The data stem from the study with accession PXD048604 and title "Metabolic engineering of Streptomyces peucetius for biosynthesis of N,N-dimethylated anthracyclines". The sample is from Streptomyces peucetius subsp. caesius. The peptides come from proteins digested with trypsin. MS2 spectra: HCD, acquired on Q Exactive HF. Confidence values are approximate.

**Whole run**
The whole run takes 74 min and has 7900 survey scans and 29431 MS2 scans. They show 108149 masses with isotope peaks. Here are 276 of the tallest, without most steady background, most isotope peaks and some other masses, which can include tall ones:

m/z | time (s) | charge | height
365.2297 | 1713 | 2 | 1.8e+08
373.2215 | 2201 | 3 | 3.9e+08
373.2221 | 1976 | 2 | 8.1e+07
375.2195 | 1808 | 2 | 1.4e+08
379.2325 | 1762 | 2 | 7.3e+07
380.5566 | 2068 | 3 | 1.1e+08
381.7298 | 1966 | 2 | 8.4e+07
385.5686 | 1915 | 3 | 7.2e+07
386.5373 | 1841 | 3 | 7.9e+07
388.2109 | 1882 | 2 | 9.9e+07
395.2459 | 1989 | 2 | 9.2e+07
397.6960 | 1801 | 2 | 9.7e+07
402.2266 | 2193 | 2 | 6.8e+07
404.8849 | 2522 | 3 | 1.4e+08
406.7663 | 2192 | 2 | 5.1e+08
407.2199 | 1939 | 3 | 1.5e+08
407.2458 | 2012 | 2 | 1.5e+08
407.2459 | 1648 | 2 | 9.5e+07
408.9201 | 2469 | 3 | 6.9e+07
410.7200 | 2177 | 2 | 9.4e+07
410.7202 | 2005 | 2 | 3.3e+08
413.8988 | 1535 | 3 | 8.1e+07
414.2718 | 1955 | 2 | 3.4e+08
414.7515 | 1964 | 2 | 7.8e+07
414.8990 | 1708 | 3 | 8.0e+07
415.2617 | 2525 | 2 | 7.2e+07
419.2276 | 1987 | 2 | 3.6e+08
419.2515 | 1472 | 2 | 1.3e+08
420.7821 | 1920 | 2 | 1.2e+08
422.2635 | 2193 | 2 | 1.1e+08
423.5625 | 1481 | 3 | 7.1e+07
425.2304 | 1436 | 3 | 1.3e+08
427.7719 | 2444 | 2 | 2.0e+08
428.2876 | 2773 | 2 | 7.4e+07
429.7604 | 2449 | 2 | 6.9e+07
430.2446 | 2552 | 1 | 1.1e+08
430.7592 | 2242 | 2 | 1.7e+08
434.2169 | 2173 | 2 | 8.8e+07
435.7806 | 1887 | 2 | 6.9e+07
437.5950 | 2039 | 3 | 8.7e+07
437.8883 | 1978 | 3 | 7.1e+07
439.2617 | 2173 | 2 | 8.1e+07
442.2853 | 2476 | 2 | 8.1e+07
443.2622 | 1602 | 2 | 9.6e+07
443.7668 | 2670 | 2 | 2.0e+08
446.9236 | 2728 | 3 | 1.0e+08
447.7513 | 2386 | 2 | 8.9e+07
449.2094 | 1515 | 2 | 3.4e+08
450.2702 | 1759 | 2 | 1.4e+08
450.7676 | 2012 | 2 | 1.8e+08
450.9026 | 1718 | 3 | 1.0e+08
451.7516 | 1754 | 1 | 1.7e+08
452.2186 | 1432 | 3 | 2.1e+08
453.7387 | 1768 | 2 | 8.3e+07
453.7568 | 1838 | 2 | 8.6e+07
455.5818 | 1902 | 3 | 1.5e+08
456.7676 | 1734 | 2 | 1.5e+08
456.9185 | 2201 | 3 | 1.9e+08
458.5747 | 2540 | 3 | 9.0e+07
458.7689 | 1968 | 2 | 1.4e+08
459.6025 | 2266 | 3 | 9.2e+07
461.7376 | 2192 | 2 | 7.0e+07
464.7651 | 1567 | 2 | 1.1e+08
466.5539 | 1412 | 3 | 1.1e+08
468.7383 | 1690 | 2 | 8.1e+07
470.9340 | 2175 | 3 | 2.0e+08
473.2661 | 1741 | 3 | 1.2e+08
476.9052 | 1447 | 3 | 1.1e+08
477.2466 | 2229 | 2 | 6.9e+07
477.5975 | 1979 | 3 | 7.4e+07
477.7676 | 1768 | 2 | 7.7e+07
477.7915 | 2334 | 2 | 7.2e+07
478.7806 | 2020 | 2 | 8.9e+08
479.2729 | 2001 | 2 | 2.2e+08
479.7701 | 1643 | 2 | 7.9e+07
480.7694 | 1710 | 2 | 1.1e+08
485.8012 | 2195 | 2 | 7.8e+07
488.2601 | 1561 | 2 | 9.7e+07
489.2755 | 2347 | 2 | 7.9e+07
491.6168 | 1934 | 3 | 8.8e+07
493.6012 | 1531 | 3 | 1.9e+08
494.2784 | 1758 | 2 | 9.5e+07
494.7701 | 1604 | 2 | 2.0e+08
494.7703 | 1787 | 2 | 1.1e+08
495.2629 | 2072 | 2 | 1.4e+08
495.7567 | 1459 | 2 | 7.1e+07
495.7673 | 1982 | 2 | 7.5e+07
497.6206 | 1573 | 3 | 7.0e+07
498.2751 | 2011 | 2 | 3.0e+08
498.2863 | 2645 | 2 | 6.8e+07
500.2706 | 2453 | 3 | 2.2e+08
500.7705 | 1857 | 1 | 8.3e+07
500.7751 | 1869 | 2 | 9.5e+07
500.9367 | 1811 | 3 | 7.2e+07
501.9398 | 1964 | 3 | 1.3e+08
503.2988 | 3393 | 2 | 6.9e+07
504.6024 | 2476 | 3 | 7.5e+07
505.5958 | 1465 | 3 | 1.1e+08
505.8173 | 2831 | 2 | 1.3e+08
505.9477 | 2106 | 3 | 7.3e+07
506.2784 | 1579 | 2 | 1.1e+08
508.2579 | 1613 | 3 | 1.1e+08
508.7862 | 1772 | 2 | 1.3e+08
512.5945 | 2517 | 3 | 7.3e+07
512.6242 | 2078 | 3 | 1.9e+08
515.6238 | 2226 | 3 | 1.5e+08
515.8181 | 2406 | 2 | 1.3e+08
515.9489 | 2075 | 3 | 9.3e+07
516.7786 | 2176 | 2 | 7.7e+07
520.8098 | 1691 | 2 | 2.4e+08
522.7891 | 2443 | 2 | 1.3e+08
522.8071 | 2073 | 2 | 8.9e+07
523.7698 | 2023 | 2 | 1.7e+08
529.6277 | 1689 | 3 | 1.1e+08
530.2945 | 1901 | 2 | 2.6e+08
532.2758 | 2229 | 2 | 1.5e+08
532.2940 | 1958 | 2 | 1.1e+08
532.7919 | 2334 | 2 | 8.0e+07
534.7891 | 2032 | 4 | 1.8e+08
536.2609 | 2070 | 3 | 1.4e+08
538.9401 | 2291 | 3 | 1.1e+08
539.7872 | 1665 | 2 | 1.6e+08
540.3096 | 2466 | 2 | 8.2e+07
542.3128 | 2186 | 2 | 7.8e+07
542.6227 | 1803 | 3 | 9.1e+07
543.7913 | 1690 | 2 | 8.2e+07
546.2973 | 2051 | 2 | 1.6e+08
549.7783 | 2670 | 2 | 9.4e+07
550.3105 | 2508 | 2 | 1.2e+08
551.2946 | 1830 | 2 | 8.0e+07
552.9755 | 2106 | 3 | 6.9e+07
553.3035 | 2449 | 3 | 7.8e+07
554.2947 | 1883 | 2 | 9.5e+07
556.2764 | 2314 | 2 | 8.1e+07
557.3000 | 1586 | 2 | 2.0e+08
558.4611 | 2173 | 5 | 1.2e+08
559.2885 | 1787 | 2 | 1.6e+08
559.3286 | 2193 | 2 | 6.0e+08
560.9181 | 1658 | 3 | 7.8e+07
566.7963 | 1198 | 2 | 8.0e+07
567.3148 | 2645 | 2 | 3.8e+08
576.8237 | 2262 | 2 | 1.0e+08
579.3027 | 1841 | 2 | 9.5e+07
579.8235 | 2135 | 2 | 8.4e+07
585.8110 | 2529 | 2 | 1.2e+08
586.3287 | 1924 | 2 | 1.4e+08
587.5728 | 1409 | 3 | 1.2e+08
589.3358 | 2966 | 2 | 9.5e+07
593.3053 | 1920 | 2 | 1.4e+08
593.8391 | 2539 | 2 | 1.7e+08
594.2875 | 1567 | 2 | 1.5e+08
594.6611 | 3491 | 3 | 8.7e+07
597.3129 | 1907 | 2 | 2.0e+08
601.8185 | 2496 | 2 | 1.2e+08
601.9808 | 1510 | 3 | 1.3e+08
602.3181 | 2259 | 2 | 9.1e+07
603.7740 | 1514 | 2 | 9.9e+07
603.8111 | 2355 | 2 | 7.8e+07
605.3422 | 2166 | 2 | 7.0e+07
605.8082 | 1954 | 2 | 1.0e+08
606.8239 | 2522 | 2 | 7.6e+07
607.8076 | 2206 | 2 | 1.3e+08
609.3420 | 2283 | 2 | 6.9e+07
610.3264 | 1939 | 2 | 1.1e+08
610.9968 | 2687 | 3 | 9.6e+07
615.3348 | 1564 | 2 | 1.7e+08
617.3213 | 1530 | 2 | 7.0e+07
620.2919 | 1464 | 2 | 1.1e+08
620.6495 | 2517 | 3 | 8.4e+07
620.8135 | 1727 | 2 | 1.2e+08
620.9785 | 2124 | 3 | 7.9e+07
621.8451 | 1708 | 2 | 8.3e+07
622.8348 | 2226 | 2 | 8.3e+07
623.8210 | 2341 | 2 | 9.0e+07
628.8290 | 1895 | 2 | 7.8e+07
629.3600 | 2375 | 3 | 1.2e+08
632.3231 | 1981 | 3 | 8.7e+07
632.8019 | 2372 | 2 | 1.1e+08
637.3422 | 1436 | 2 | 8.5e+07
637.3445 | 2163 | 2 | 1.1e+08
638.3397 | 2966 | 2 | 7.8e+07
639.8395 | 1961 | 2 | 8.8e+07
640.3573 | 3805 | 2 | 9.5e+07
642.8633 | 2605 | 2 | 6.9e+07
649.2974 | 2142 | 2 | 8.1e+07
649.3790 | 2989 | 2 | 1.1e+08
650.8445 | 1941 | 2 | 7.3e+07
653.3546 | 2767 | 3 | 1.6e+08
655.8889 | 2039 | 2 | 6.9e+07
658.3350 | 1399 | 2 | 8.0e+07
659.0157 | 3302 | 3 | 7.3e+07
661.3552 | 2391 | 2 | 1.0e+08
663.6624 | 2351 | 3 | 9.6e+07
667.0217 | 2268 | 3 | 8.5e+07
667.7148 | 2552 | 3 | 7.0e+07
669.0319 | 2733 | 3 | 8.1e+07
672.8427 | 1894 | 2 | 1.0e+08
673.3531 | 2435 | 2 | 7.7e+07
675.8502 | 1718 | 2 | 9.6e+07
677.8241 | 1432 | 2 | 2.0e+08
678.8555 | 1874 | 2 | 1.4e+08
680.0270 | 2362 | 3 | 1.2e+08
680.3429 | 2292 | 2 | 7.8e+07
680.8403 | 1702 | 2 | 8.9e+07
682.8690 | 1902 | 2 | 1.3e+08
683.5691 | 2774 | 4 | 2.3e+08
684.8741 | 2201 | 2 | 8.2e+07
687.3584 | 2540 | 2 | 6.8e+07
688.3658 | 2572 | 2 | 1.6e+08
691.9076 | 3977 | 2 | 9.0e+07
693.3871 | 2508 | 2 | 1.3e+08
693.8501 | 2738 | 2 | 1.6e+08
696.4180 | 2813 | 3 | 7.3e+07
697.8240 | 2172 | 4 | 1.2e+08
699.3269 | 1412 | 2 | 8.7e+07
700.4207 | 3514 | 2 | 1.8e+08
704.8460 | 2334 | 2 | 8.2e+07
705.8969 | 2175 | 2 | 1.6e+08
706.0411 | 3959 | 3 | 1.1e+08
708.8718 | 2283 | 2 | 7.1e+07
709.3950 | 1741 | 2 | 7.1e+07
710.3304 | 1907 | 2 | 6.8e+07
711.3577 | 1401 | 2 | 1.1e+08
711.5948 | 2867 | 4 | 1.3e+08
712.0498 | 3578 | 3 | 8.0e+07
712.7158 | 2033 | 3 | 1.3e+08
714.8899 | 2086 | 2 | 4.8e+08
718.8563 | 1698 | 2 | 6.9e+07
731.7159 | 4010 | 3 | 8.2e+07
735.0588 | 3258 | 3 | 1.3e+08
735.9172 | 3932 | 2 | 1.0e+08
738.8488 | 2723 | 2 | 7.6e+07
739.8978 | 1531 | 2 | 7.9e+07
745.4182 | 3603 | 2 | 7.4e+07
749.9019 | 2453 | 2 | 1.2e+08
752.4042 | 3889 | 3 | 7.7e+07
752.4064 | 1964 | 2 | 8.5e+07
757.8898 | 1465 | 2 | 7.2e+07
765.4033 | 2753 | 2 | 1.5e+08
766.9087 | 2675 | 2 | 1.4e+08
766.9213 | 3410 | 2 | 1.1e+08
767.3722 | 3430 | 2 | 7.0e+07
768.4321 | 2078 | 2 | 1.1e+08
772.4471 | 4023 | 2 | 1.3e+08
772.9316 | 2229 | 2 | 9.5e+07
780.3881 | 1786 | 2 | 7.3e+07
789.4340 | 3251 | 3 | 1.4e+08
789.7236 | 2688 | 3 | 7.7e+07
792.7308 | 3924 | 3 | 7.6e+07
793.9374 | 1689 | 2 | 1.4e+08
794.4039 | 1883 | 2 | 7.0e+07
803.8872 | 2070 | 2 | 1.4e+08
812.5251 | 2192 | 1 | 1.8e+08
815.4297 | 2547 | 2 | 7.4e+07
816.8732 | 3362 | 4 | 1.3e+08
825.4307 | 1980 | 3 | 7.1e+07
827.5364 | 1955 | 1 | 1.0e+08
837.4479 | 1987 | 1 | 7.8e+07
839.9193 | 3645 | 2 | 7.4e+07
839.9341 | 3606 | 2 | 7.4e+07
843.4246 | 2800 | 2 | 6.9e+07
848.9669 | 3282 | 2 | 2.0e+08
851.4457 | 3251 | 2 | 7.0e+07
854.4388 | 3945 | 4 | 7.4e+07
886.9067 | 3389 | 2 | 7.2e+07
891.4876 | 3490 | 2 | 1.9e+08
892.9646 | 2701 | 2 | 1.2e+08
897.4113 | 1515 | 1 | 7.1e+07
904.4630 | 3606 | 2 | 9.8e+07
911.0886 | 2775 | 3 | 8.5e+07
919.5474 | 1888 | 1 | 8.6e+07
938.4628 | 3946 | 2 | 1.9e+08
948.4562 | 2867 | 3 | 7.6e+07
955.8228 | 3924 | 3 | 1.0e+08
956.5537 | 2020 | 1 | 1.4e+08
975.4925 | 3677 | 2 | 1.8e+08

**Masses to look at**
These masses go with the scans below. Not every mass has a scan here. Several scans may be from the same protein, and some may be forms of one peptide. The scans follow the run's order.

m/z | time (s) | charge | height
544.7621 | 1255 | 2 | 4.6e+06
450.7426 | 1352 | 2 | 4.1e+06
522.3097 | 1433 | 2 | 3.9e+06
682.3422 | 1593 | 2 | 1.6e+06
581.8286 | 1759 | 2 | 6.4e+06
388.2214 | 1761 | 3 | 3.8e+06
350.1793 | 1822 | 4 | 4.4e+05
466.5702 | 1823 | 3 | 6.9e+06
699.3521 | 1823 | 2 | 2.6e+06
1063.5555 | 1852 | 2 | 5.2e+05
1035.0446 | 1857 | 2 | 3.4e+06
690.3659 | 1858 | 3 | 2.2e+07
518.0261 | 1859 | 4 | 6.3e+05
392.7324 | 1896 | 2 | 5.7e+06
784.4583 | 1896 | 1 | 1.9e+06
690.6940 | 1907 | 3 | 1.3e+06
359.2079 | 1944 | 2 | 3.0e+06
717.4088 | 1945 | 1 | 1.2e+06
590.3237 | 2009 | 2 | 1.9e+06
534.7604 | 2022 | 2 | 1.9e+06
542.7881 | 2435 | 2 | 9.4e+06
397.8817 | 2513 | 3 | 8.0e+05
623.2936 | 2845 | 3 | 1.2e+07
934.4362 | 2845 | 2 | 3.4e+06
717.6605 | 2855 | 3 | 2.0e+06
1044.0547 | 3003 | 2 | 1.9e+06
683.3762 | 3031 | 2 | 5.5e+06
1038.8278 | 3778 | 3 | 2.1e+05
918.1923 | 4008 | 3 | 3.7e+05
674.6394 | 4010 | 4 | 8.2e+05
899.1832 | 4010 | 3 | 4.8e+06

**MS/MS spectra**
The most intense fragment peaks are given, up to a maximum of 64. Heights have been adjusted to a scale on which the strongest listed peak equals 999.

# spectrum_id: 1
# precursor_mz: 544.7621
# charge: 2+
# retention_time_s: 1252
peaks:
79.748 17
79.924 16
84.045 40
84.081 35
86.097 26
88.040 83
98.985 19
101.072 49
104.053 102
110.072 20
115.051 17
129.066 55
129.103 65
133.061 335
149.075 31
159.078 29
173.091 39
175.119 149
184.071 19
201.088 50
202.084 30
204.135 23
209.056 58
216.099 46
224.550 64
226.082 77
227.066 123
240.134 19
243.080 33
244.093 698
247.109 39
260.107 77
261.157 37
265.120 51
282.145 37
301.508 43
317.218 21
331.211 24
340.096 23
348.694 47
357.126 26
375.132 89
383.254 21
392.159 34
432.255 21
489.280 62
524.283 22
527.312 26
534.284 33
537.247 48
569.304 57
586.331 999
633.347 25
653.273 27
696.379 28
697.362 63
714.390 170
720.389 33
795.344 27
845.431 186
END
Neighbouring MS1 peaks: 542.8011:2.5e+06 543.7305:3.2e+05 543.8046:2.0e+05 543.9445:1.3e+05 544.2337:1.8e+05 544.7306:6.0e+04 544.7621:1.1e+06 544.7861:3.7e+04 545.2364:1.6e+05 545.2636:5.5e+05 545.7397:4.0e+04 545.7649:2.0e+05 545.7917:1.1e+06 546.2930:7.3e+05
Explained peaks: 175.119: y1 +R, 331.211: y3 +GV, 432.255: y4 +T, 489.280: y5 +G, 586.331: y6 +P, 714.390: y7 +Q, 845.431: y8 +M, 244.093: b2 +DQ, 375.132: b3 +M, 569.304: y6-NH3, 696.379: y7-H2O, 697.362: y7-NH3, 348.694: y7-H2O++, 226.082: b2-H2O, 227.066: b2-NH3, 357.126: b3-H2O, 88.040: a1, 216.099: a2, 159.078: internal GT, 260.107: internal QM, 84.045: imm(Q-NH3), 101.072: imm(Q), 104.053: imm(M)
Possible identities:
1) DQMQPGTGVR [high]
Protein: Preprotein translocase subunit YajC (yajC, A0ABY6I297)

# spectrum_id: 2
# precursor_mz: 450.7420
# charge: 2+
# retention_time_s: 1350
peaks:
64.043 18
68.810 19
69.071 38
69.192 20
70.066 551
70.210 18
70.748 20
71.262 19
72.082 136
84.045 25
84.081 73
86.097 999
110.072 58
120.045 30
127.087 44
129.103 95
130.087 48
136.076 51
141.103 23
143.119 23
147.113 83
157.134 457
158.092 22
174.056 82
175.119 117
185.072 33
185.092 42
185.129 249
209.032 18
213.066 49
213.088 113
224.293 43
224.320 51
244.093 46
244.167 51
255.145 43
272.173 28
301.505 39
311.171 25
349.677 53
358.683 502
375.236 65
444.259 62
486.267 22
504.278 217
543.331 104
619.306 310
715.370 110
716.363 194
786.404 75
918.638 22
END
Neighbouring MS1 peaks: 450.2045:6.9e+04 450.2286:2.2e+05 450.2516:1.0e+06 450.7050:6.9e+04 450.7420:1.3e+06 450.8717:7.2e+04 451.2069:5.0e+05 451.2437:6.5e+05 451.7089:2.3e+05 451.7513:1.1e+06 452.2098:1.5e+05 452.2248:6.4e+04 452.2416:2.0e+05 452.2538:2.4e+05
Explained peaks: 175.119: y1 +R, 375.236: y3 +TV, 504.278: y4 +E, 619.306: y5 +D, 716.363: y6 +P, 358.683: y6++, 185.129: b2 +LA, 158.092: y1-NH3, 486.267: y4-H2O, 349.677: y6-H2O++, 157.134: a2, 185.092: internal PD-CO, 213.088: internal PD, 70.066: imm(P), 72.082: imm(V), 84.045: imm(E-H2O), 86.097: imm(L/I)
Possible identities:
1) LAPDETVR [medium]
Protein: D-inositol 3-phosphate glycosyltransferase (OGH68_11795, A0ABY6I8C1), if the peptide is right

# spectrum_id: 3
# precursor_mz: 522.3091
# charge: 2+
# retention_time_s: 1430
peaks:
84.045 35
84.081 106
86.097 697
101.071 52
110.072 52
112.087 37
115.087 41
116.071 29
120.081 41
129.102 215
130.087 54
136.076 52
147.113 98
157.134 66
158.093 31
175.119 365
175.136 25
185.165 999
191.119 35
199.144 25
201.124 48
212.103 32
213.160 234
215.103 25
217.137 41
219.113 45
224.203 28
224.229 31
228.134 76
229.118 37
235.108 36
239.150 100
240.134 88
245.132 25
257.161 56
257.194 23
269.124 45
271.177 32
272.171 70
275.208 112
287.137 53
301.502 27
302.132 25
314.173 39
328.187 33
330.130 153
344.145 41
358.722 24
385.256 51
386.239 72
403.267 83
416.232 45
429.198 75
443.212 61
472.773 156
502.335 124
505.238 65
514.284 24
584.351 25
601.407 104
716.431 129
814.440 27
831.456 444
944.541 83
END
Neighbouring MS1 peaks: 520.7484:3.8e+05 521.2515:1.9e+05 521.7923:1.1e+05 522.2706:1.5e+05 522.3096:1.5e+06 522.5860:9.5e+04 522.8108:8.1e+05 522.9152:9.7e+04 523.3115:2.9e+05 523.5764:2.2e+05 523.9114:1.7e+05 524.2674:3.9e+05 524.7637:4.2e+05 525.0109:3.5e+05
Explained peaks: 147.113: y1 +K, 275.208: y2 +K, 403.267: y3 +Q, 502.335: y4 +V, 601.407: y5 +V, 716.431: y6 +D, 358.722: y6++, 831.456: y7 +D, 416.232: y7++, 944.541: y8 +L, 472.773: y8++, 213.160: b2 +VL, 328.187: b3 +D, 443.212: b4 +D, 129.102: y1-H2O, 130.087: y1-NH3, 385.256: y3-H2O, 386.239: y3-NH3, 185.165: a2, 199.144: internal VV, 201.124: internal LD-CO, 215.103: internal DV, 228.134: internal VQ, 229.118: internal LD, 257.161: internal QK, 314.173: internal DVV, 330.130: internal DDV, 344.145: internal LDD, 429.198: internal DDVV, 84.045: imm(Q-NH3), 84.081: imm(K-NH3), 86.097: imm(L/I), 101.071: imm(Q)
Possible identities:
1) VLDDVVQKK [high]
Protein: D-inositol 3-phosphate glycosyltransferase (OGH68_11795, A0ABY6I8C1)

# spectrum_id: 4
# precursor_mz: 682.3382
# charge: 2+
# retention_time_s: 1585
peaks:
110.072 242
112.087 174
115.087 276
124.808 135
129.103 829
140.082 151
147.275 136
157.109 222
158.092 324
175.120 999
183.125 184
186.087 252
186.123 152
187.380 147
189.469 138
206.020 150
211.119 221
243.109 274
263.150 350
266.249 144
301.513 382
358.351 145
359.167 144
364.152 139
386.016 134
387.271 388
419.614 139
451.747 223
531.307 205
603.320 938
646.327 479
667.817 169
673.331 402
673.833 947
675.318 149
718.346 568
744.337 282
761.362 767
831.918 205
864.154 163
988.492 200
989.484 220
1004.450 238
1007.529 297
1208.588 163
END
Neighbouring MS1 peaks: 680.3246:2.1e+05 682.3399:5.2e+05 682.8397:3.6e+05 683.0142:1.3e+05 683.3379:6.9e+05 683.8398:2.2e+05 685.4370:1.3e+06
Explained peaks: 175.120: y1 +R, 603.320: y5, 718.346: y6 +D, 989.484: y9 +GVD, 531.307: b5, 646.327: b6 +D, 761.362: b7 +D, 988.492: b9 +VQ, 157.109: y1-H2O, 158.092: y1-NH3, 359.167: y3-NH3, 211.119: b2-NH3, 744.337: b7-NH3, 673.331: precursor-H2O++, 673.833: precursor-NH3++, 243.109: internal QN, 112.087: imm(R-NH3)
Possible identities:
1) RAFGVDDVQNSR [high]

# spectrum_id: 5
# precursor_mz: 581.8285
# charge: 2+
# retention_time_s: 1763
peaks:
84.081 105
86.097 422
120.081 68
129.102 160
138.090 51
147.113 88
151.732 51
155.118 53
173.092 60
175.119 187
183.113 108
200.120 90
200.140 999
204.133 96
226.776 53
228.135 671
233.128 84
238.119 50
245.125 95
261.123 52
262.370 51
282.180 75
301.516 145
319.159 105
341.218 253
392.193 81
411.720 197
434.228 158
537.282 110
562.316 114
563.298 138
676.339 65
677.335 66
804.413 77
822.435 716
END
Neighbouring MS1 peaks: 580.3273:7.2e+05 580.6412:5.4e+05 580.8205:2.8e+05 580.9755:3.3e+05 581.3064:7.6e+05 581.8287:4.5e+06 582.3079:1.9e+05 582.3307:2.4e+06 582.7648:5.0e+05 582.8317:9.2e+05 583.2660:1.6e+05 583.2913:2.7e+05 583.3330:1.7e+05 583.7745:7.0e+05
Explained peaks: 147.113: y1 +K, 434.228: y4 +DTA, 562.316: y5 +K, 822.435: y7 +PY, 411.720: y7++, 228.135: b2 +NL, 341.218: b3 +I, 129.102: y1-H2O, 200.140: a2, 173.092: internal TA, 233.128: internal PY-CO, 261.123: internal PY, 84.081: imm(K-NH3), 86.097: imm(L/I)
Possible identities:
1) NLIPYKDTAK [high]
Protein: D-inositol 3-phosphate glycosyltransferase (OGH68_11795, A0ABY6I8C1)

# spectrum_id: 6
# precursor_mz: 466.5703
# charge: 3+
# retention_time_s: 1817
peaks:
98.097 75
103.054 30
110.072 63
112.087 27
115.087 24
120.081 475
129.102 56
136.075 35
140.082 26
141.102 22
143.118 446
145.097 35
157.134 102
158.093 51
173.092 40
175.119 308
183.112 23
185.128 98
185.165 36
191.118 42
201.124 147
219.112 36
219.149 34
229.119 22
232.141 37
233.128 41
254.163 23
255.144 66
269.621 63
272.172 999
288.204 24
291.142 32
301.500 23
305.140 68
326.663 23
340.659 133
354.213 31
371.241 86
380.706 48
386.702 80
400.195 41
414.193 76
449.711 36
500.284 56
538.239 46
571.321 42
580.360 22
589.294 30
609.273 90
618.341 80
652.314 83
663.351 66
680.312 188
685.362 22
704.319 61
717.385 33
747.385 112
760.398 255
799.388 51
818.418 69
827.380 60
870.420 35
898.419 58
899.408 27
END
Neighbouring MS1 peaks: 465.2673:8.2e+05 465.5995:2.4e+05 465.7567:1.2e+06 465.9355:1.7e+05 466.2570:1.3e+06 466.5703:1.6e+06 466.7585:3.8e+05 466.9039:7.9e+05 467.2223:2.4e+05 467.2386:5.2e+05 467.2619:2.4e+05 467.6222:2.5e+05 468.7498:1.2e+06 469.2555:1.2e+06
Explained peaks: 175.119: y1 +R, 272.172: y2 +P, 500.284: y4 +ID, 571.321: y5 +A, 538.239: b4, 269.621: b4++, 609.273: b5 +A, 305.140: b5++, 680.312: b6 +A, 340.659: b6++, 827.380: b7 +F, 414.193: b7++, 898.419: b8 +A, 449.711: b8++, 158.093: y1-NH3, 254.163: y2-H2O, 255.144: y2-NH3, 386.702: y7-NH3++, 652.314: a6, 799.388: a7, 870.420: a8, 157.134: internal AI-CO, 185.128: internal AI, 191.118: internal AF-CO, 201.124: internal ID-CO, 219.112: internal AF, 229.119: internal ID, 110.072: imm(H), 112.087: imm(R-NH3), 120.081: imm(F)
Possible identities:
1) HRDEAAFAIDPR [high]
Protein: D-inositol 3-phosphate glycosyltransferase (OGH68_11795, A0ABY6I8C1)

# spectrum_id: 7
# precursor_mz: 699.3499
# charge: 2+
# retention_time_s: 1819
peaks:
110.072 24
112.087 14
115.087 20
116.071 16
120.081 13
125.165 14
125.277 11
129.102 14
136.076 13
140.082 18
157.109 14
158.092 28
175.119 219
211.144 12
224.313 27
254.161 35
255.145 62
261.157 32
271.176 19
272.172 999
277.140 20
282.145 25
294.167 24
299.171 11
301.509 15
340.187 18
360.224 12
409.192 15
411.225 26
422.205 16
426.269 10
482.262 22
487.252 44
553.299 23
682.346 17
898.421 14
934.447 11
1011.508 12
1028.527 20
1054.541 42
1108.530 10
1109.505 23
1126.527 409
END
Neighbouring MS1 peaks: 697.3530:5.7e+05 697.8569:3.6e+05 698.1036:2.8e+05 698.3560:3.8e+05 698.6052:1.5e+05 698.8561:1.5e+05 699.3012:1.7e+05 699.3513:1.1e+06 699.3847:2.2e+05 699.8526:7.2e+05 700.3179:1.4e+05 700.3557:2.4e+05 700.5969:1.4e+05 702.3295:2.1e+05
The same neutral mass as scan 6, at another charge and at about the same time. Recurring here: scan 6's b8, y1 and y2.
Explained peaks: 175.119: y1 +R, 272.172: y2 +P, 294.167: b2 +HR, 409.192: b3 +D, 898.421: b8, 1011.508: b9 +I, 1126.527: b10 +D, 157.109: y1-H2O, 158.092: y1-NH3, 254.161: y2-H2O, 255.145: y2-NH3, 277.140: b2-NH3, 1109.505: b10-NH3, 110.072: imm(H), 112.087: imm(R-NH3), 120.081: imm(F)
Possible identities:
1) HRDEAAFAIDPR [high]
Protein: D-inositol 3-phosphate glycosyltransferase (OGH68_11795, A0ABY6I8C1)

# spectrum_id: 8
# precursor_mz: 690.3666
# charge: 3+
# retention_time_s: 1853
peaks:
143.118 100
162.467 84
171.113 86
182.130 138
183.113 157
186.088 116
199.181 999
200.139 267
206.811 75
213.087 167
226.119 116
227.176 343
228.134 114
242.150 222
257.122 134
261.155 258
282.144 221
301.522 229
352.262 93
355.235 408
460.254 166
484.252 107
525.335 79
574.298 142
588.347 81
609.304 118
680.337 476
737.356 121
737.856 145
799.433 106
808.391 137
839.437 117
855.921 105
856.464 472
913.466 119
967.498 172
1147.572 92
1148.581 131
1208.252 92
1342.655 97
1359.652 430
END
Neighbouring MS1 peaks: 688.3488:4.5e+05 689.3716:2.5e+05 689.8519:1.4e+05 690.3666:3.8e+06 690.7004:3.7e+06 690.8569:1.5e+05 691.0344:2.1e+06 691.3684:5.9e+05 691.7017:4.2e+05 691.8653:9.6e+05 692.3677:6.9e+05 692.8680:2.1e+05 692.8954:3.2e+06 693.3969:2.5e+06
Explained peaks: 261.155: y2 +NK, 460.254: y4 +AQ, 588.347: y5 +K, 799.433: y7 +PN, 856.464: y8 +G, 1147.572: y10 +YQ, 574.298: y10++, 1359.652: y12 +PD, 680.337: y12++, 737.356: y13++ +N, 808.391: y15++ +AA, 227.176: b2 +LI, 355.235: b3 +Q, 525.335: b5 +VA, 839.437: y8-NH3, 967.498: y9-NH3, 484.252: y9-NH3++, 1342.655: y12-NH3, 199.181: a2, 143.118: internal VA-CO, 171.113: internal VA, 186.088: internal AN, 200.139: internal KA, 213.087: internal PD, 228.134: internal QV, 242.150: internal IQ, 257.122: internal AAN, 737.856: y13++ iso1, 1148.581: y10 iso1
Possible identities:
1) LIQVAANPDYQGPNKAQNK [high]

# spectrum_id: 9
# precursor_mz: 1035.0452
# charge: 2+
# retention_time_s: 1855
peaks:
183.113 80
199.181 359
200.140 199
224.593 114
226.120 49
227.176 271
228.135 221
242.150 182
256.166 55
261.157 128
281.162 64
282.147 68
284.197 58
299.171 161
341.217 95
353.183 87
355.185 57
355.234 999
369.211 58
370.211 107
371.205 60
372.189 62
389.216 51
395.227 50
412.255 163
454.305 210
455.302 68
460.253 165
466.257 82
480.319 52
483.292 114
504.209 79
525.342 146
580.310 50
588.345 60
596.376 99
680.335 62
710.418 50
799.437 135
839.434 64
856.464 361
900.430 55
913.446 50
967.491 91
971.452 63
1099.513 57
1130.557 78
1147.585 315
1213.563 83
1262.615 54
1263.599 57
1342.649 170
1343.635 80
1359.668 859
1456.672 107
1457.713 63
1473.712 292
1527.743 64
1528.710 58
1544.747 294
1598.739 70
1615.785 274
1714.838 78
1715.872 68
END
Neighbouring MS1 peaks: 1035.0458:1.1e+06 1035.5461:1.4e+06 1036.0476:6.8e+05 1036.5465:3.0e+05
Same neutral mass as scan 8, at another charge and at about the same time. Recurring here: scan 8's y2, y4, y5, y7, y8, y10, y12 and y12++.
Explained peaks: 261.157: y2 +NK, 389.216: y3 +Q, 460.253: y4 +A, 588.345: y5 +K, 799.437: y7 +PN, 856.464: y8 +G, 1147.585: y10 +YQ, 1262.615: y11 +D, 1359.668: y12 +P, 680.335: y12++, 1473.712: y13 +N, 1544.747: y14 +A, 1615.785: y15 +A, 1714.838: y16 +V, 227.176: b2 +LI, 355.234: b3 +Q, 454.305: b4 +V, 525.342: b5 +A, 596.376: b6 +A, 710.418: b7 +N, 371.205: y3-H2O, 372.189: y3-NH3, 839.434: y8-NH3, 967.491: y9-NH3, 1130.557: y10-NH3, 1342.649: y12-NH3, 1456.672: y13-NH3, 1598.739: y15-NH3, 913.446: y17-NH3++, 199.181: a2, 200.140: internal KA, 228.135: internal QV, 242.150: internal IQ, 299.171: internal QVA, 341.217: internal IQV, 370.211: internal QVAA, 412.255: internal IQVA, 504.209: internal PDYQ
Possible identities:
1) LIQVAANPDYQGPNKAQNK [high]

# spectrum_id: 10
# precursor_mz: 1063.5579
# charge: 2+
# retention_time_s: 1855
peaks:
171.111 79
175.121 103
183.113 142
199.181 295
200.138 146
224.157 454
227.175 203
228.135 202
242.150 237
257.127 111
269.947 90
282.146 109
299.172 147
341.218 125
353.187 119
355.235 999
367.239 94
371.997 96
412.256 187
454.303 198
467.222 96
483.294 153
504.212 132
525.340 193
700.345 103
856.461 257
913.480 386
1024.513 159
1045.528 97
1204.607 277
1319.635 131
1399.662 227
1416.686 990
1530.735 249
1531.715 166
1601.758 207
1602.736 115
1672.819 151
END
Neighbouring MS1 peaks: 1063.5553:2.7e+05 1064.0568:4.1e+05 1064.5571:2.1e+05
Against scan 8, this peptide measures about 57.02 Da heavier. Recurring here: that scan's b2, b3 and b5. Moved by the same mass: that scan's y7 to 856.461, y8 to 913.480, y10 to 1204.607, y12 to 1416.686.
Explained peaks: 856.461: y7, 913.480: y8 +G, 1204.607: y10 +YQ, 1319.635: y11 +D, 1416.686: y12 +P, 1530.735: y13 +N, 1601.758: y14 +A, 1672.819: y15 +A, 227.175: b2 +LI, 355.235: b3 +Q, 454.303: b4 +V, 525.340: b5 +A, 1024.513: y9-NH3, 1399.662: y12-NH3, 199.181: a2, 171.111: internal VA, 200.138: internal QV-CO, 228.135: internal QV, 242.150: internal IQ, 257.127: internal AAN, 299.172: internal QVA, 341.218: internal IQV, 412.256: internal IQVA, 504.212: internal PDYQ
Possible identities:
1) LIQVAANPDYQGPNK(cam)AQNK [medium]

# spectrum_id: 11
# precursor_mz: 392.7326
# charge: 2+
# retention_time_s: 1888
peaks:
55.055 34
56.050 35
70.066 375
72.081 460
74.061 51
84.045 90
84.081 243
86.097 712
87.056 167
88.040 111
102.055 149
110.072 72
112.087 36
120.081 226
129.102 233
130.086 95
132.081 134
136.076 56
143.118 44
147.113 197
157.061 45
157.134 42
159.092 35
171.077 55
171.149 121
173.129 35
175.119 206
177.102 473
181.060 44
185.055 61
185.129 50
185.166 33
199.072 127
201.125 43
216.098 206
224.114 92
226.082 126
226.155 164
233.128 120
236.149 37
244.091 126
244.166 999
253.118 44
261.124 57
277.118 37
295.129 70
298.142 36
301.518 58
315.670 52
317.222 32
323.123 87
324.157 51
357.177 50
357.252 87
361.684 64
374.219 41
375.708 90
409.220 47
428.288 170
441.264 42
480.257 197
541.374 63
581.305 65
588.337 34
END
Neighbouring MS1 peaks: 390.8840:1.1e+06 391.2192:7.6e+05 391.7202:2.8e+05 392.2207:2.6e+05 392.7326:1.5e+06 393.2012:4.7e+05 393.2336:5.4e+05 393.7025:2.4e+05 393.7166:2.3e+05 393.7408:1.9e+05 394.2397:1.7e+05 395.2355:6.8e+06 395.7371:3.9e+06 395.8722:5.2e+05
Explained peaks: 147.113: y1 +K, 244.166: y2 +P, 357.252: y3 +I, 428.288: y4 +A, 541.374: y5 +L, 244.091: b2 +NE, 357.177: b3 +L, 129.102: y1-H2O, 130.086: y1-NH3, 226.155: y2-H2O, 226.082: b2-H2O, 87.056: a1, 216.098: a2, 157.134: internal LA-CO, 185.129: internal LA, 70.066: imm(P), 84.045: imm(E-H2O), 84.081: imm(K-NH3), 86.097: imm(L/I), 102.055: imm(E)
Possible identities:
1) NELAIPK [high]
Protein: Large ribosomal subunit protein bL25 (rplY, A0ABY6I6D6)

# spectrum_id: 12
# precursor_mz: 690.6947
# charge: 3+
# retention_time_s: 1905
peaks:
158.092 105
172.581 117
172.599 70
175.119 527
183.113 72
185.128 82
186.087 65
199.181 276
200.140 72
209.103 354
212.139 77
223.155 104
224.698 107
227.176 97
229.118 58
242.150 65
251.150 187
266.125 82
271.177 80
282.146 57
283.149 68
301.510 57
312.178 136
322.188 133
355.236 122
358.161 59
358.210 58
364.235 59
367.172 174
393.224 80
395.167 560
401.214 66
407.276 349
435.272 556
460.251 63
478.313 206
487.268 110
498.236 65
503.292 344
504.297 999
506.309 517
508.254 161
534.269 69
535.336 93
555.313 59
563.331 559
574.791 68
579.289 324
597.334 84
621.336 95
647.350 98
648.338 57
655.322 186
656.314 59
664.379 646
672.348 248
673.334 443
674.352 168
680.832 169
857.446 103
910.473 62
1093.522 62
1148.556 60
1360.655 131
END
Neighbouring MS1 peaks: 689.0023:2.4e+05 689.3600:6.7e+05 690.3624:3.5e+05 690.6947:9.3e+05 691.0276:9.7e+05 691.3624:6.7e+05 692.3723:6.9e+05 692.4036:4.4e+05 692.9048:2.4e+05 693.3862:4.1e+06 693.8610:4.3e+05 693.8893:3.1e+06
Explained peaks: 460.251: y4, 857.446: y8, 1148.556: y10 +YQ, 574.791: y10++, 1360.655: y12 +PD, 680.832: y12++, 227.176: b2 +LI, 355.236: b3 +Q, 199.181: a2
Possible identities:
1) LIQVAANPDYQGPN(deam)KAQNK [low]

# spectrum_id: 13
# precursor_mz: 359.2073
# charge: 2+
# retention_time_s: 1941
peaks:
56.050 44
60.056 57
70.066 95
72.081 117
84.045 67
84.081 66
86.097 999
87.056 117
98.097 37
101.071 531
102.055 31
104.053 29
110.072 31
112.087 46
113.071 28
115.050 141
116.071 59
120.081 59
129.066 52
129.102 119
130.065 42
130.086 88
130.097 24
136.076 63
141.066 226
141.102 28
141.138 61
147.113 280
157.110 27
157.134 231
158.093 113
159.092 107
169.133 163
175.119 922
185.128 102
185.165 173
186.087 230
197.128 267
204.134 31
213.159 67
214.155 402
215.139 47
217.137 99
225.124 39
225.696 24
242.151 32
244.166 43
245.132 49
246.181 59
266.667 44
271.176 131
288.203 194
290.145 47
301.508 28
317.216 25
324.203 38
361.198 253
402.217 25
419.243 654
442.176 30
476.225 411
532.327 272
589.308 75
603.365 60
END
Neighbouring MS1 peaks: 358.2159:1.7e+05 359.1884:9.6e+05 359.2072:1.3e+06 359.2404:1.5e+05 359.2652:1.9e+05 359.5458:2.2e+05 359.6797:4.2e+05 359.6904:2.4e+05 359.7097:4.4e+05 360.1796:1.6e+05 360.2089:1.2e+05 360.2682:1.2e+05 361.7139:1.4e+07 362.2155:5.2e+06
Explained peaks: 175.119: y1 +R, 288.203: y2 +L, 419.243: y3 +M, 532.327: y4 +L, 266.667: y4++, 603.365: y5 +A, 115.050: b2 +GG, 186.087: b3 +A, 157.110: y1-H2O, 271.176: y2-NH3, 402.217: y3-NH3, 87.056: a2, 158.093: a3, 101.071: internal GA-CO, 129.066: internal GA, 157.134: internal AL-CO, 185.128: internal AL, 217.137: internal LM-CO, 242.151: internal GAL, 245.132: internal LM, 86.097: imm(L/I), 104.053: imm(M), 112.087: imm(R-NH3)
Possible identities:
1) GGALMLR [high]
Protein: D-inositol 3-phosphate glycosyltransferase (OGH68_11795, A0ABY6I8C1)

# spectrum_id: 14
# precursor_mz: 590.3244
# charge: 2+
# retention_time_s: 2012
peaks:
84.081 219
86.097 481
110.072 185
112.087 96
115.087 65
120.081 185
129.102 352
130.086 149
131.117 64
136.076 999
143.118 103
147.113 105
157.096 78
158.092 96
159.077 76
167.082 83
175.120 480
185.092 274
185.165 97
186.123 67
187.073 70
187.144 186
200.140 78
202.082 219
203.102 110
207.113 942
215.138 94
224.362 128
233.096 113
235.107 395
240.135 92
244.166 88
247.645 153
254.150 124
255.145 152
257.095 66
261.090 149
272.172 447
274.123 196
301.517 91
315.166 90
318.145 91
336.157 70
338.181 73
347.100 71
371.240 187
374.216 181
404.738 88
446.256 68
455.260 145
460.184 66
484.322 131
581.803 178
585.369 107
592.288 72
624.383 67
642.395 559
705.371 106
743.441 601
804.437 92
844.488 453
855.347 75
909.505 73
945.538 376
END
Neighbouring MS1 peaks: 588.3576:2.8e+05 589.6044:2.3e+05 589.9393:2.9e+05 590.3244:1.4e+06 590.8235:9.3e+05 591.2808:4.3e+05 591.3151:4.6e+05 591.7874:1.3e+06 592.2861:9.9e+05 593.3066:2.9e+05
Explained peaks: 175.120: y1 +R, 272.172: y2 +P, 371.240: y3 +V, 484.322: y4 +L, 585.369: y5 +T, 642.395: y6 +G, 743.441: y7 +T, 844.488: y8 +T, 945.538: y9 +T, 235.107: b2 +AY, 336.157: b3 +T, 158.092: y1-NH3, 255.145: y2-NH3, 624.383: y6-H2O, 318.145: b3-H2O, 207.113: a2, 581.803: precursor-NH3++, 159.077: internal TG, 185.092: internal TT-H2O, 187.144: internal TL-CO, 203.102: internal TT, 215.138: internal TL, 86.097: imm(L/I), 112.087: imm(R-NH3), 136.076: imm(Y)
Possible identities:
1) AYTTTGTLVPR [high]

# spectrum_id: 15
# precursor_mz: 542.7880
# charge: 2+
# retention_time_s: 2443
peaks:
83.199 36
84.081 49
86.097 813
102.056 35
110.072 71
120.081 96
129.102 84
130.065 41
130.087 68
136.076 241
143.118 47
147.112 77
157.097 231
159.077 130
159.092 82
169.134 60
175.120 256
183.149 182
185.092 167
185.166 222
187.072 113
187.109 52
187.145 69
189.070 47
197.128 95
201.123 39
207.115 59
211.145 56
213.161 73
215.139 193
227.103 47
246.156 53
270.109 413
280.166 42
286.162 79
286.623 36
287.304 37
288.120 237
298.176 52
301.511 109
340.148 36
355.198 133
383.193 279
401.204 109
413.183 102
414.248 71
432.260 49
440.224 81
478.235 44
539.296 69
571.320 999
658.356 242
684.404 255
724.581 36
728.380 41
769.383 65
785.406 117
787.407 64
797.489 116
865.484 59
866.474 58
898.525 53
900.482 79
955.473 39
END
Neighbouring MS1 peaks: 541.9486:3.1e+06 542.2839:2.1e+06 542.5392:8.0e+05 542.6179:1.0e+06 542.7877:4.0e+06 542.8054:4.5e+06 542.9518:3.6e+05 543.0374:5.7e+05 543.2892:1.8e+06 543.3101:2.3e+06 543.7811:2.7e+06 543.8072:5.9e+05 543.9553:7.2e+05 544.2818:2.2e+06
Explained peaks: 147.112: y1 +K, 432.260: y3 +WV, 658.356: y5 +PE, 900.482: y7 +IE, 185.092: b2 +SP, 298.176: b3 +I, 129.102: y1-H2O, 130.087: y1-NH3, 414.248: y3-H2O, 769.383: y6-H2O, 280.166: b3-H2O, 157.097: a2, 413.183: internal PEW, 84.081: imm(K-NH3), 86.097: imm(L/I), 102.056: imm(E), 159.092: imm(W)
Possible identities:
1) SPIEPEWVK [high]
Protein: D-inositol 3-phosphate glycosyltransferase (OGH68_11795, A0ABY6I8C1)

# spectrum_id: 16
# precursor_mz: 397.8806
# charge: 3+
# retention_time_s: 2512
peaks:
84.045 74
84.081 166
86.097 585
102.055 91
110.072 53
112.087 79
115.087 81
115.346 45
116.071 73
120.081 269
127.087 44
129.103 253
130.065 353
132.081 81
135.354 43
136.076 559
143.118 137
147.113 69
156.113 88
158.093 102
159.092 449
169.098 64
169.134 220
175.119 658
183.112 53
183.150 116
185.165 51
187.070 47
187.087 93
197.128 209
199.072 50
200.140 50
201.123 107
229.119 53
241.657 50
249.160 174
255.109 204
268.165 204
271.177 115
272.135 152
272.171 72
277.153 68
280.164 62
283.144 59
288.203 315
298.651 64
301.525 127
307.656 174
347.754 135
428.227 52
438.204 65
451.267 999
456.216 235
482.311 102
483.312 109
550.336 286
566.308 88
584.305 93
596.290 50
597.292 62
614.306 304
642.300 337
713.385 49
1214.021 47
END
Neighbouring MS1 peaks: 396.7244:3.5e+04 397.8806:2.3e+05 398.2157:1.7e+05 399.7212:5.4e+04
Explained peaks: 175.119: y1 +R, 288.203: y2 +L, 451.267: y3 +Y, 550.336: y4 +V, 272.135: b2 +DR, 456.216: b4 +PS, 642.300: b5 +W, 158.093: y1-NH3, 271.177: y2-NH3, 255.109: b2-NH3, 428.227: a4, 614.306: a5, 249.160: internal YL-CO, 277.153: internal YL, 86.097: imm(L/I), 112.087: imm(R-NH3), 136.076: imm(Y), 159.092: imm(W)
Possible identities:
1) DRPSWVYLR [high]

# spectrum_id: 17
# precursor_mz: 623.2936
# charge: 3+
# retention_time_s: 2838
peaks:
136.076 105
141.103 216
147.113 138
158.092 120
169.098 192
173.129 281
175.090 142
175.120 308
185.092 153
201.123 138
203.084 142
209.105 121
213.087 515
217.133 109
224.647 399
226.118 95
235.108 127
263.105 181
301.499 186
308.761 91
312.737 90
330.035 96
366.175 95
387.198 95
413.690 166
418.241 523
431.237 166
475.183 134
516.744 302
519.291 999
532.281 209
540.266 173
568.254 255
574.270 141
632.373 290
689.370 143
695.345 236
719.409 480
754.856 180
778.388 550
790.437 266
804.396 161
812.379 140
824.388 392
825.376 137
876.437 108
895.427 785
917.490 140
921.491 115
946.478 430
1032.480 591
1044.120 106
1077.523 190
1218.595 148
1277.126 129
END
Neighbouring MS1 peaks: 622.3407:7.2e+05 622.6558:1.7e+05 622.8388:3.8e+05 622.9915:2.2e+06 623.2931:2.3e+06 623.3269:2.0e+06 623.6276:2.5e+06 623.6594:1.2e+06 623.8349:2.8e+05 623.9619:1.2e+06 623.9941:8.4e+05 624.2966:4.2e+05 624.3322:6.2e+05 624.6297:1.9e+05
Explained peaks: 431.237: y4, 532.281: y5 +T, 695.345: y6 +Y, 824.388: y7 +E, 895.427: y8 +A, 1032.480: y9 +H, 516.744: y9++, 754.856: y13++, 812.379: y14++ +D, 574.270: y15+++ +P, 217.133: a2, 475.183: internal PDFD, 136.076: imm(Y)
Possible identities:
1) FPDFDTIHAEYTGQRA [high]

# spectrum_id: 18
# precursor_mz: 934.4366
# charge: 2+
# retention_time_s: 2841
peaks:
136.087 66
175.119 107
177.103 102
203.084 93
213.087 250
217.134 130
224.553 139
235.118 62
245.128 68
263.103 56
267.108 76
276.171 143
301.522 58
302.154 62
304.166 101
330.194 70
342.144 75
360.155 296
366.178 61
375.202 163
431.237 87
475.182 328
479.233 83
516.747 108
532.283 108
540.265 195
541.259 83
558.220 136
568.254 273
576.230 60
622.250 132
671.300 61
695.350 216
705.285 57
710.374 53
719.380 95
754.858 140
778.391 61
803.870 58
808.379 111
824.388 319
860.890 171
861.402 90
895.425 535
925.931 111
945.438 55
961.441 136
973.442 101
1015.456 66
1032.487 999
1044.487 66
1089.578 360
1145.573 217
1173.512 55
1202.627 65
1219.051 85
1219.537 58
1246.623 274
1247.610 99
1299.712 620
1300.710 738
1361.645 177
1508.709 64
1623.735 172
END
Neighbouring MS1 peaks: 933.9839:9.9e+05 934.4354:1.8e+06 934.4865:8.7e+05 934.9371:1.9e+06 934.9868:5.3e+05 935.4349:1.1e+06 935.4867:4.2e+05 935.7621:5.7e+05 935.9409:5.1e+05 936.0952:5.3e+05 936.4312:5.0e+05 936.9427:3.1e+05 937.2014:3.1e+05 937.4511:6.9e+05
Same neutral mass as scan 17, in a different charge state and at about the same time. The peaks in common include that scan's y4, y5, y6, y7, y8, y9, y9++ and y13++.
Explained peaks: 431.237: y4, 532.283: y5 +T, 695.350: y6 +Y, 824.388: y7 +E, 895.425: y8 +A, 1032.487: y9 +H, 516.747: y9++, 1145.573: y10 +I, 1246.623: y11 +T, 1361.645: y12 +D, 1508.709: y13 +F, 754.858: y13++, 1623.735: y14 +D, 860.890: y15++ +P, 245.128: b2 +FP, 360.155: b3 +D, 622.250: b5 +FD, 973.442: b8 +TIH, 1044.487: b9 +A, 1173.512: b10 +E, 1015.456: y9-NH3, 803.870: y14-NH3++, 342.144: b3-H2O, 705.285: b6-H2O, 217.134: a2, 925.931: precursor-NH3++, 213.087: internal PD, 263.103: internal DF, 475.182: internal PDFD, 576.230: internal PDFDT
Possible identities:
1) FPDFDTIHAEYTGQRA [high]
Probable second peptide in the scan: AMVEHPIPAMASITGSVR, charge 2, m/z 933.98; its peaks: 175.119: y1, 203.084: b2, 302.154: b3, 568.254: b5, 778.391: b7, 1089.578: y11, 1299.712: y13

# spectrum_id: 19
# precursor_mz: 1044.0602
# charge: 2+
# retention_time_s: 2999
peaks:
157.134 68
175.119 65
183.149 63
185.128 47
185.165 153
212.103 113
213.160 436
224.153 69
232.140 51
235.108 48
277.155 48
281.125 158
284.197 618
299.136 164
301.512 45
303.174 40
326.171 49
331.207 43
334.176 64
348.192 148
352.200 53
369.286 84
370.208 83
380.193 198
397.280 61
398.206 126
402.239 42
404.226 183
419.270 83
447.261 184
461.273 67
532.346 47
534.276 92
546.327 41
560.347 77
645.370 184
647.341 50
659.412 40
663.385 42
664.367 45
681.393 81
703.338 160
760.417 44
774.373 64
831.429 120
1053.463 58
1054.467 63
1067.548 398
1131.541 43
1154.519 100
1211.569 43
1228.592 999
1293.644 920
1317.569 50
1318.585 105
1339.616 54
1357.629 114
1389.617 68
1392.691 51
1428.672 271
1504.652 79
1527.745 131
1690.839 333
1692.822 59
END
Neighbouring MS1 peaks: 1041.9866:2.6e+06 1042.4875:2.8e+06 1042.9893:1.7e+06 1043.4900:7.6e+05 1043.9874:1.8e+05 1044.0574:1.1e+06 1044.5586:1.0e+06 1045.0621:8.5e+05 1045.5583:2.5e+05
Explained peaks: 175.119: y1 +R, 232.140: y2 +G, 303.174: y3 +A, 404.226: y4 +T, 703.338: y7 +PSD, 774.373: y8 +A, 1067.548: y11 +PPV, 534.276: y11++, 1293.644: y13 +PE, 1690.839: y17, 213.160: b2 +VL, 284.197: b3 +A, 397.280: b4 +I, 185.165: a2, 369.286: a4, 157.134: internal LA-CO, 185.128: internal LA, 212.103: internal PN, 281.125: internal PNS-H2O, 299.136: internal PNS, 326.171: internal VPE, 398.206: internal PNSV
Possible identities:
1) VLAIPNSVPEPPVAPSDTAGR [high]
Protein: D-inositol 3-phosphate glycosyltransferase (OGH68_11795, A0ABY6I8C1)

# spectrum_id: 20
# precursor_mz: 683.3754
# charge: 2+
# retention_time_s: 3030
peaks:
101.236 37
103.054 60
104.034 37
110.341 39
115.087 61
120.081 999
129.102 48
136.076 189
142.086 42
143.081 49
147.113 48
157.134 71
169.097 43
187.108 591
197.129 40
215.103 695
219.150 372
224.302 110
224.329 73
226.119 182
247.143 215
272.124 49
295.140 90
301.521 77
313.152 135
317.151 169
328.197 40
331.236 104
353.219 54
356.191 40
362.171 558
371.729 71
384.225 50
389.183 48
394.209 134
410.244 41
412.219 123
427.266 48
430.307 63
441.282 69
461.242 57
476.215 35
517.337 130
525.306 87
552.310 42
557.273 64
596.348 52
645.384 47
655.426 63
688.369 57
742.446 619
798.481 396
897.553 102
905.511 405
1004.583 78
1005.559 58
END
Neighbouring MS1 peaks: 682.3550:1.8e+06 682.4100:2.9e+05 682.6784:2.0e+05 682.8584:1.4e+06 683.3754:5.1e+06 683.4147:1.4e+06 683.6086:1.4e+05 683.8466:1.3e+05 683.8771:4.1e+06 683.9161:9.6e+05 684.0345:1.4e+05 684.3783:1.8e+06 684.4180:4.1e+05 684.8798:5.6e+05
Explained peaks: 147.113: y1 +K, 331.236: y3 +IA, 430.307: y4 +V, 517.337: y5 +S, 742.446: y7 +PQ, 371.729: y7++, 905.511: y8 +Y, 1004.583: y9 +V, 215.103: b2 +DV, 362.171: b3 +F, 461.242: b4 +V, 129.102: y1-H2O, 187.108: a2, 219.150: internal VF-CO, 226.119: internal PQ, 247.143: internal VF, 295.140: internal PQS-H2O, 313.152: internal PQS, 389.183: internal YPQ, 412.219: internal PQSV, 476.215: internal YPQS, 525.306: internal PQSVI, 120.081: imm(F), 136.076: imm(Y)
Possible identities:
1) DVFVYPQSVIAK [high]
Protein: D-inositol 3-phosphate glycosyltransferase (OGH68_11795, A0ABY6I8C1)

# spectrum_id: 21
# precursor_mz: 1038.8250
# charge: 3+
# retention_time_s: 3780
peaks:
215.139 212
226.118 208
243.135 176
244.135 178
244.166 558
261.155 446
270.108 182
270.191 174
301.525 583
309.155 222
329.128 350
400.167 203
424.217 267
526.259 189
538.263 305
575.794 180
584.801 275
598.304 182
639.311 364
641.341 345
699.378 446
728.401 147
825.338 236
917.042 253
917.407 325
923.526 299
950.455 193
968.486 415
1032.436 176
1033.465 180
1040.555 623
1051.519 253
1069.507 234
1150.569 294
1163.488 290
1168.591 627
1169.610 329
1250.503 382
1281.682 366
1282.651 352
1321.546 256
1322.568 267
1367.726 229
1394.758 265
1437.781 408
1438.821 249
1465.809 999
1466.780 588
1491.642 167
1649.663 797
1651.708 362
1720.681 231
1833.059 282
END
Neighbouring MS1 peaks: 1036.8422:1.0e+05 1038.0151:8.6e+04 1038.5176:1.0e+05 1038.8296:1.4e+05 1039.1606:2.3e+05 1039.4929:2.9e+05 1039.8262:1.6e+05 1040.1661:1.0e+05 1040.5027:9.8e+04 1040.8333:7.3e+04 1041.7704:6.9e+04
Explained peaks: 261.155: y2 +NK, 424.217: y3 +Y, 538.263: y4 +N, 639.311: y5 +T, 917.407: y7 +MF, 1032.436: y8 +D, 1163.488: y9 +M, 1250.503: y10 +S, 1321.546: y11 +A, 1649.663: y14 +PAC(cam), 825.338: y14++, 1720.681: y15 +A, 699.378: b7, 968.486: b10 +PGD, 1069.507: b11 +T, 1168.591: b12 +V, 584.801: b12++, 1281.682: b13 +L, 641.341: b13++, 1394.758: b14 +L, 1465.809: b15 +A, 950.455: b10-H2O, 1051.519: b11-H2O, 526.259: b11-H2O++, 1150.569: b12-H2O, 575.794: b12-H2O++, 270.108: internal PGD, 329.128: internal PAC(cam)
Possible identities:
1) EAASLARPGDTVLLAPAC(cam)ASMDMFTNYNK [fairly high]

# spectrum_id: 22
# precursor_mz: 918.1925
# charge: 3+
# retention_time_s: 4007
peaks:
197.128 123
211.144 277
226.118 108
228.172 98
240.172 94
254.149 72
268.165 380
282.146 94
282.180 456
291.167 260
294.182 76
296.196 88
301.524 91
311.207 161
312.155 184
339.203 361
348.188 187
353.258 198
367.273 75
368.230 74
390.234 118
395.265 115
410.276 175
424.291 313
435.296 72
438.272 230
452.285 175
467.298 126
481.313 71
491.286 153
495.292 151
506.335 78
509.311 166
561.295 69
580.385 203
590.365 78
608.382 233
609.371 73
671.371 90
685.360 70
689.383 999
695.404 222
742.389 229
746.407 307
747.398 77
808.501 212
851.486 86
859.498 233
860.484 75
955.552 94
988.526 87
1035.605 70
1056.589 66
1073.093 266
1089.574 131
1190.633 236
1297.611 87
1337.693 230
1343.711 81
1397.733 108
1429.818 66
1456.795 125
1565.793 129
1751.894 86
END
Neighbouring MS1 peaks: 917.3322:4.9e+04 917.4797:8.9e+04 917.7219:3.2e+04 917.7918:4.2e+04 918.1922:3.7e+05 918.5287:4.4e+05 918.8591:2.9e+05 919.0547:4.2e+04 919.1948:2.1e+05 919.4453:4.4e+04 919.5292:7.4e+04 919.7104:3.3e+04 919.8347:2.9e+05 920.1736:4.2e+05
Explained peaks: no assignments
Possible identities: none found

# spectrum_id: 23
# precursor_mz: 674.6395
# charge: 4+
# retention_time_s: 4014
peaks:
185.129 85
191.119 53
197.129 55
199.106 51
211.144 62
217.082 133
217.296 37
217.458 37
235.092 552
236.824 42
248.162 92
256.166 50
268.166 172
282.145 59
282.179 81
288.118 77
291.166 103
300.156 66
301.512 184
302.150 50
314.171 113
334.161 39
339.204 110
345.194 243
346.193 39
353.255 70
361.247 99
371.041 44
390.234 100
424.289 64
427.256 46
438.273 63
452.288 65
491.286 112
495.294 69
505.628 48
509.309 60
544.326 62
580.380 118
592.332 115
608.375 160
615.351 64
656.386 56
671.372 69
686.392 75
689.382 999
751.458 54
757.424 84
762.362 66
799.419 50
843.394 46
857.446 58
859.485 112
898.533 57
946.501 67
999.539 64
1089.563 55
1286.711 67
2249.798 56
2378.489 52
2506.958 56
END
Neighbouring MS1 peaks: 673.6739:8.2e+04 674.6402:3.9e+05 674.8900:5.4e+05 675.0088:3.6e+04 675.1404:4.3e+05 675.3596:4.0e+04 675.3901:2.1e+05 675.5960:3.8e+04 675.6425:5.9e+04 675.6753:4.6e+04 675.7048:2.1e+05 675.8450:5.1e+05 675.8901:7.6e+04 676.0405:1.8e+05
Explained peaks: 291.166: y3 +GSK, 390.234: y4 +V, 491.286: y5 +T, 592.332: y6 +T, 689.382: y7 +P, 345.194: y7++, 859.485: y9 +GI, 1089.563: y11 +TE, 268.166: b3 +LGP, 452.288: b5 +LA, 509.309: b6 +G, 608.375: b7 +V, 671.372: y7-H2O, 424.289: a5, 580.380: a7, 282.145: internal EGI-H2O, 282.179: internal PLA, 288.118: internal TEG, 300.156: internal EGI, 339.204: internal GPLA, 438.273: internal PLAGV
Possible identities:
1) LGPLAGVPLALKDIFTTEGIPTTVGSK [fairly high]

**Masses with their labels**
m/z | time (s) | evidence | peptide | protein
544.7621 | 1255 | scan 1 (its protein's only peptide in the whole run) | DQMQPGTGVR | yajC (rests on one peptide)
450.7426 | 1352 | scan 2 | LAPDETVR (uncertain) | D-inositol 3-phosphate glycosyltransferase (A0ABY6I8C1), if the peptide is right
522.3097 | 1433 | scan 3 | VLDDVVQKK | D-inositol 3-phosphate glycosyltransferase (A0ABY6I8C1)
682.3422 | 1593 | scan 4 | RAFGVDDVQNSR | -
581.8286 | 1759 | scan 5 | NLIPYKDTAK | D-inositol 3-phosphate glycosyltransferase (A0ABY6I8C1)
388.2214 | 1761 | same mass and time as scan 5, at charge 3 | NLIPYKDTAK | D-inositol 3-phosphate glycosyltransferase (A0ABY6I8C1)
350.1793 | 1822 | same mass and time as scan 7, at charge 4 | HRDEAAFAIDPR | D-inositol 3-phosphate glycosyltransferase (A0ABY6I8C1)
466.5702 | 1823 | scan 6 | HRDEAAFAIDPR | D-inositol 3-phosphate glycosyltransferase (A0ABY6I8C1)
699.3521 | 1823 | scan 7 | HRDEAAFAIDPR | D-inositol 3-phosphate glycosyltransferase (A0ABY6I8C1)
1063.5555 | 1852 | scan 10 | LIQVAANPDYQGPNK(cam)AQNK (uncertain) | -
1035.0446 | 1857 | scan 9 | LIQVAANPDYQGPNKAQNK | -
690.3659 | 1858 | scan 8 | LIQVAANPDYQGPNKAQNK | -
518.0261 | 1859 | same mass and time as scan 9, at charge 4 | LIQVAANPDYQGPNKAQNK | -
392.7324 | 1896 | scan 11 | NELAIPK | rplY
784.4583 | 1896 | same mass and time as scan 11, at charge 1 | NELAIPK | rplY
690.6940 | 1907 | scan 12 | LIQVAANPDYQGPN(deam)KAQNK (only a guess) | -
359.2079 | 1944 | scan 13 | GGALMLR | D-inositol 3-phosphate glycosyltransferase (A0ABY6I8C1)
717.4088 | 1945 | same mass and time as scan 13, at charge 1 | GGALMLR | D-inositol 3-phosphate glycosyltransferase (A0ABY6I8C1)
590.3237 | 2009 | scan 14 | AYTTTGTLVPR | -
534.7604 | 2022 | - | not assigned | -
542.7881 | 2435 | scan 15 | SPIEPEWVK | D-inositol 3-phosphate glycosyltransferase (A0ABY6I8C1)
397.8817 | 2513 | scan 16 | DRPSWVYLR | -
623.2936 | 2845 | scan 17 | FPDFDTIHAEYTGQRA | -
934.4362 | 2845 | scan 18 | FPDFDTIHAEYTGQRA | -
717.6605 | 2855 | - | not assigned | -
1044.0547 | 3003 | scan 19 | VLAIPNSVPEPPVAPSDTAGR | D-inositol 3-phosphate glycosyltransferase (A0ABY6I8C1)
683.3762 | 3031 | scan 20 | DVFVYPQSVIAK | D-inositol 3-phosphate glycosyltransferase (A0ABY6I8C1)
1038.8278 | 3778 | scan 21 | EAASLARPGDTVLLAPAC(cam)ASMDMFTNYNK | -
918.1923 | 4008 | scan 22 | not assigned | -
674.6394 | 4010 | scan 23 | LGPLAGVPLALKDIFTTEGIPTTVGSK | -
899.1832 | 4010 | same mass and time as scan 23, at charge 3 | LGPLAGVPLALKDIFTTEGIPTTVGSK | -

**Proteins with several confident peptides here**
- Scans 3, 5, 6, 7, 13, 15, 19 and 20: 7 peptides of D-inositol 3-phosphate glycosyltransferase (OGH68_11795, A0ABY6I8C1). These scans cover residues 41-52, 184-204, 269-277, 498-514 and 614-634 of its 676 residues. Scan 2 may belong here too.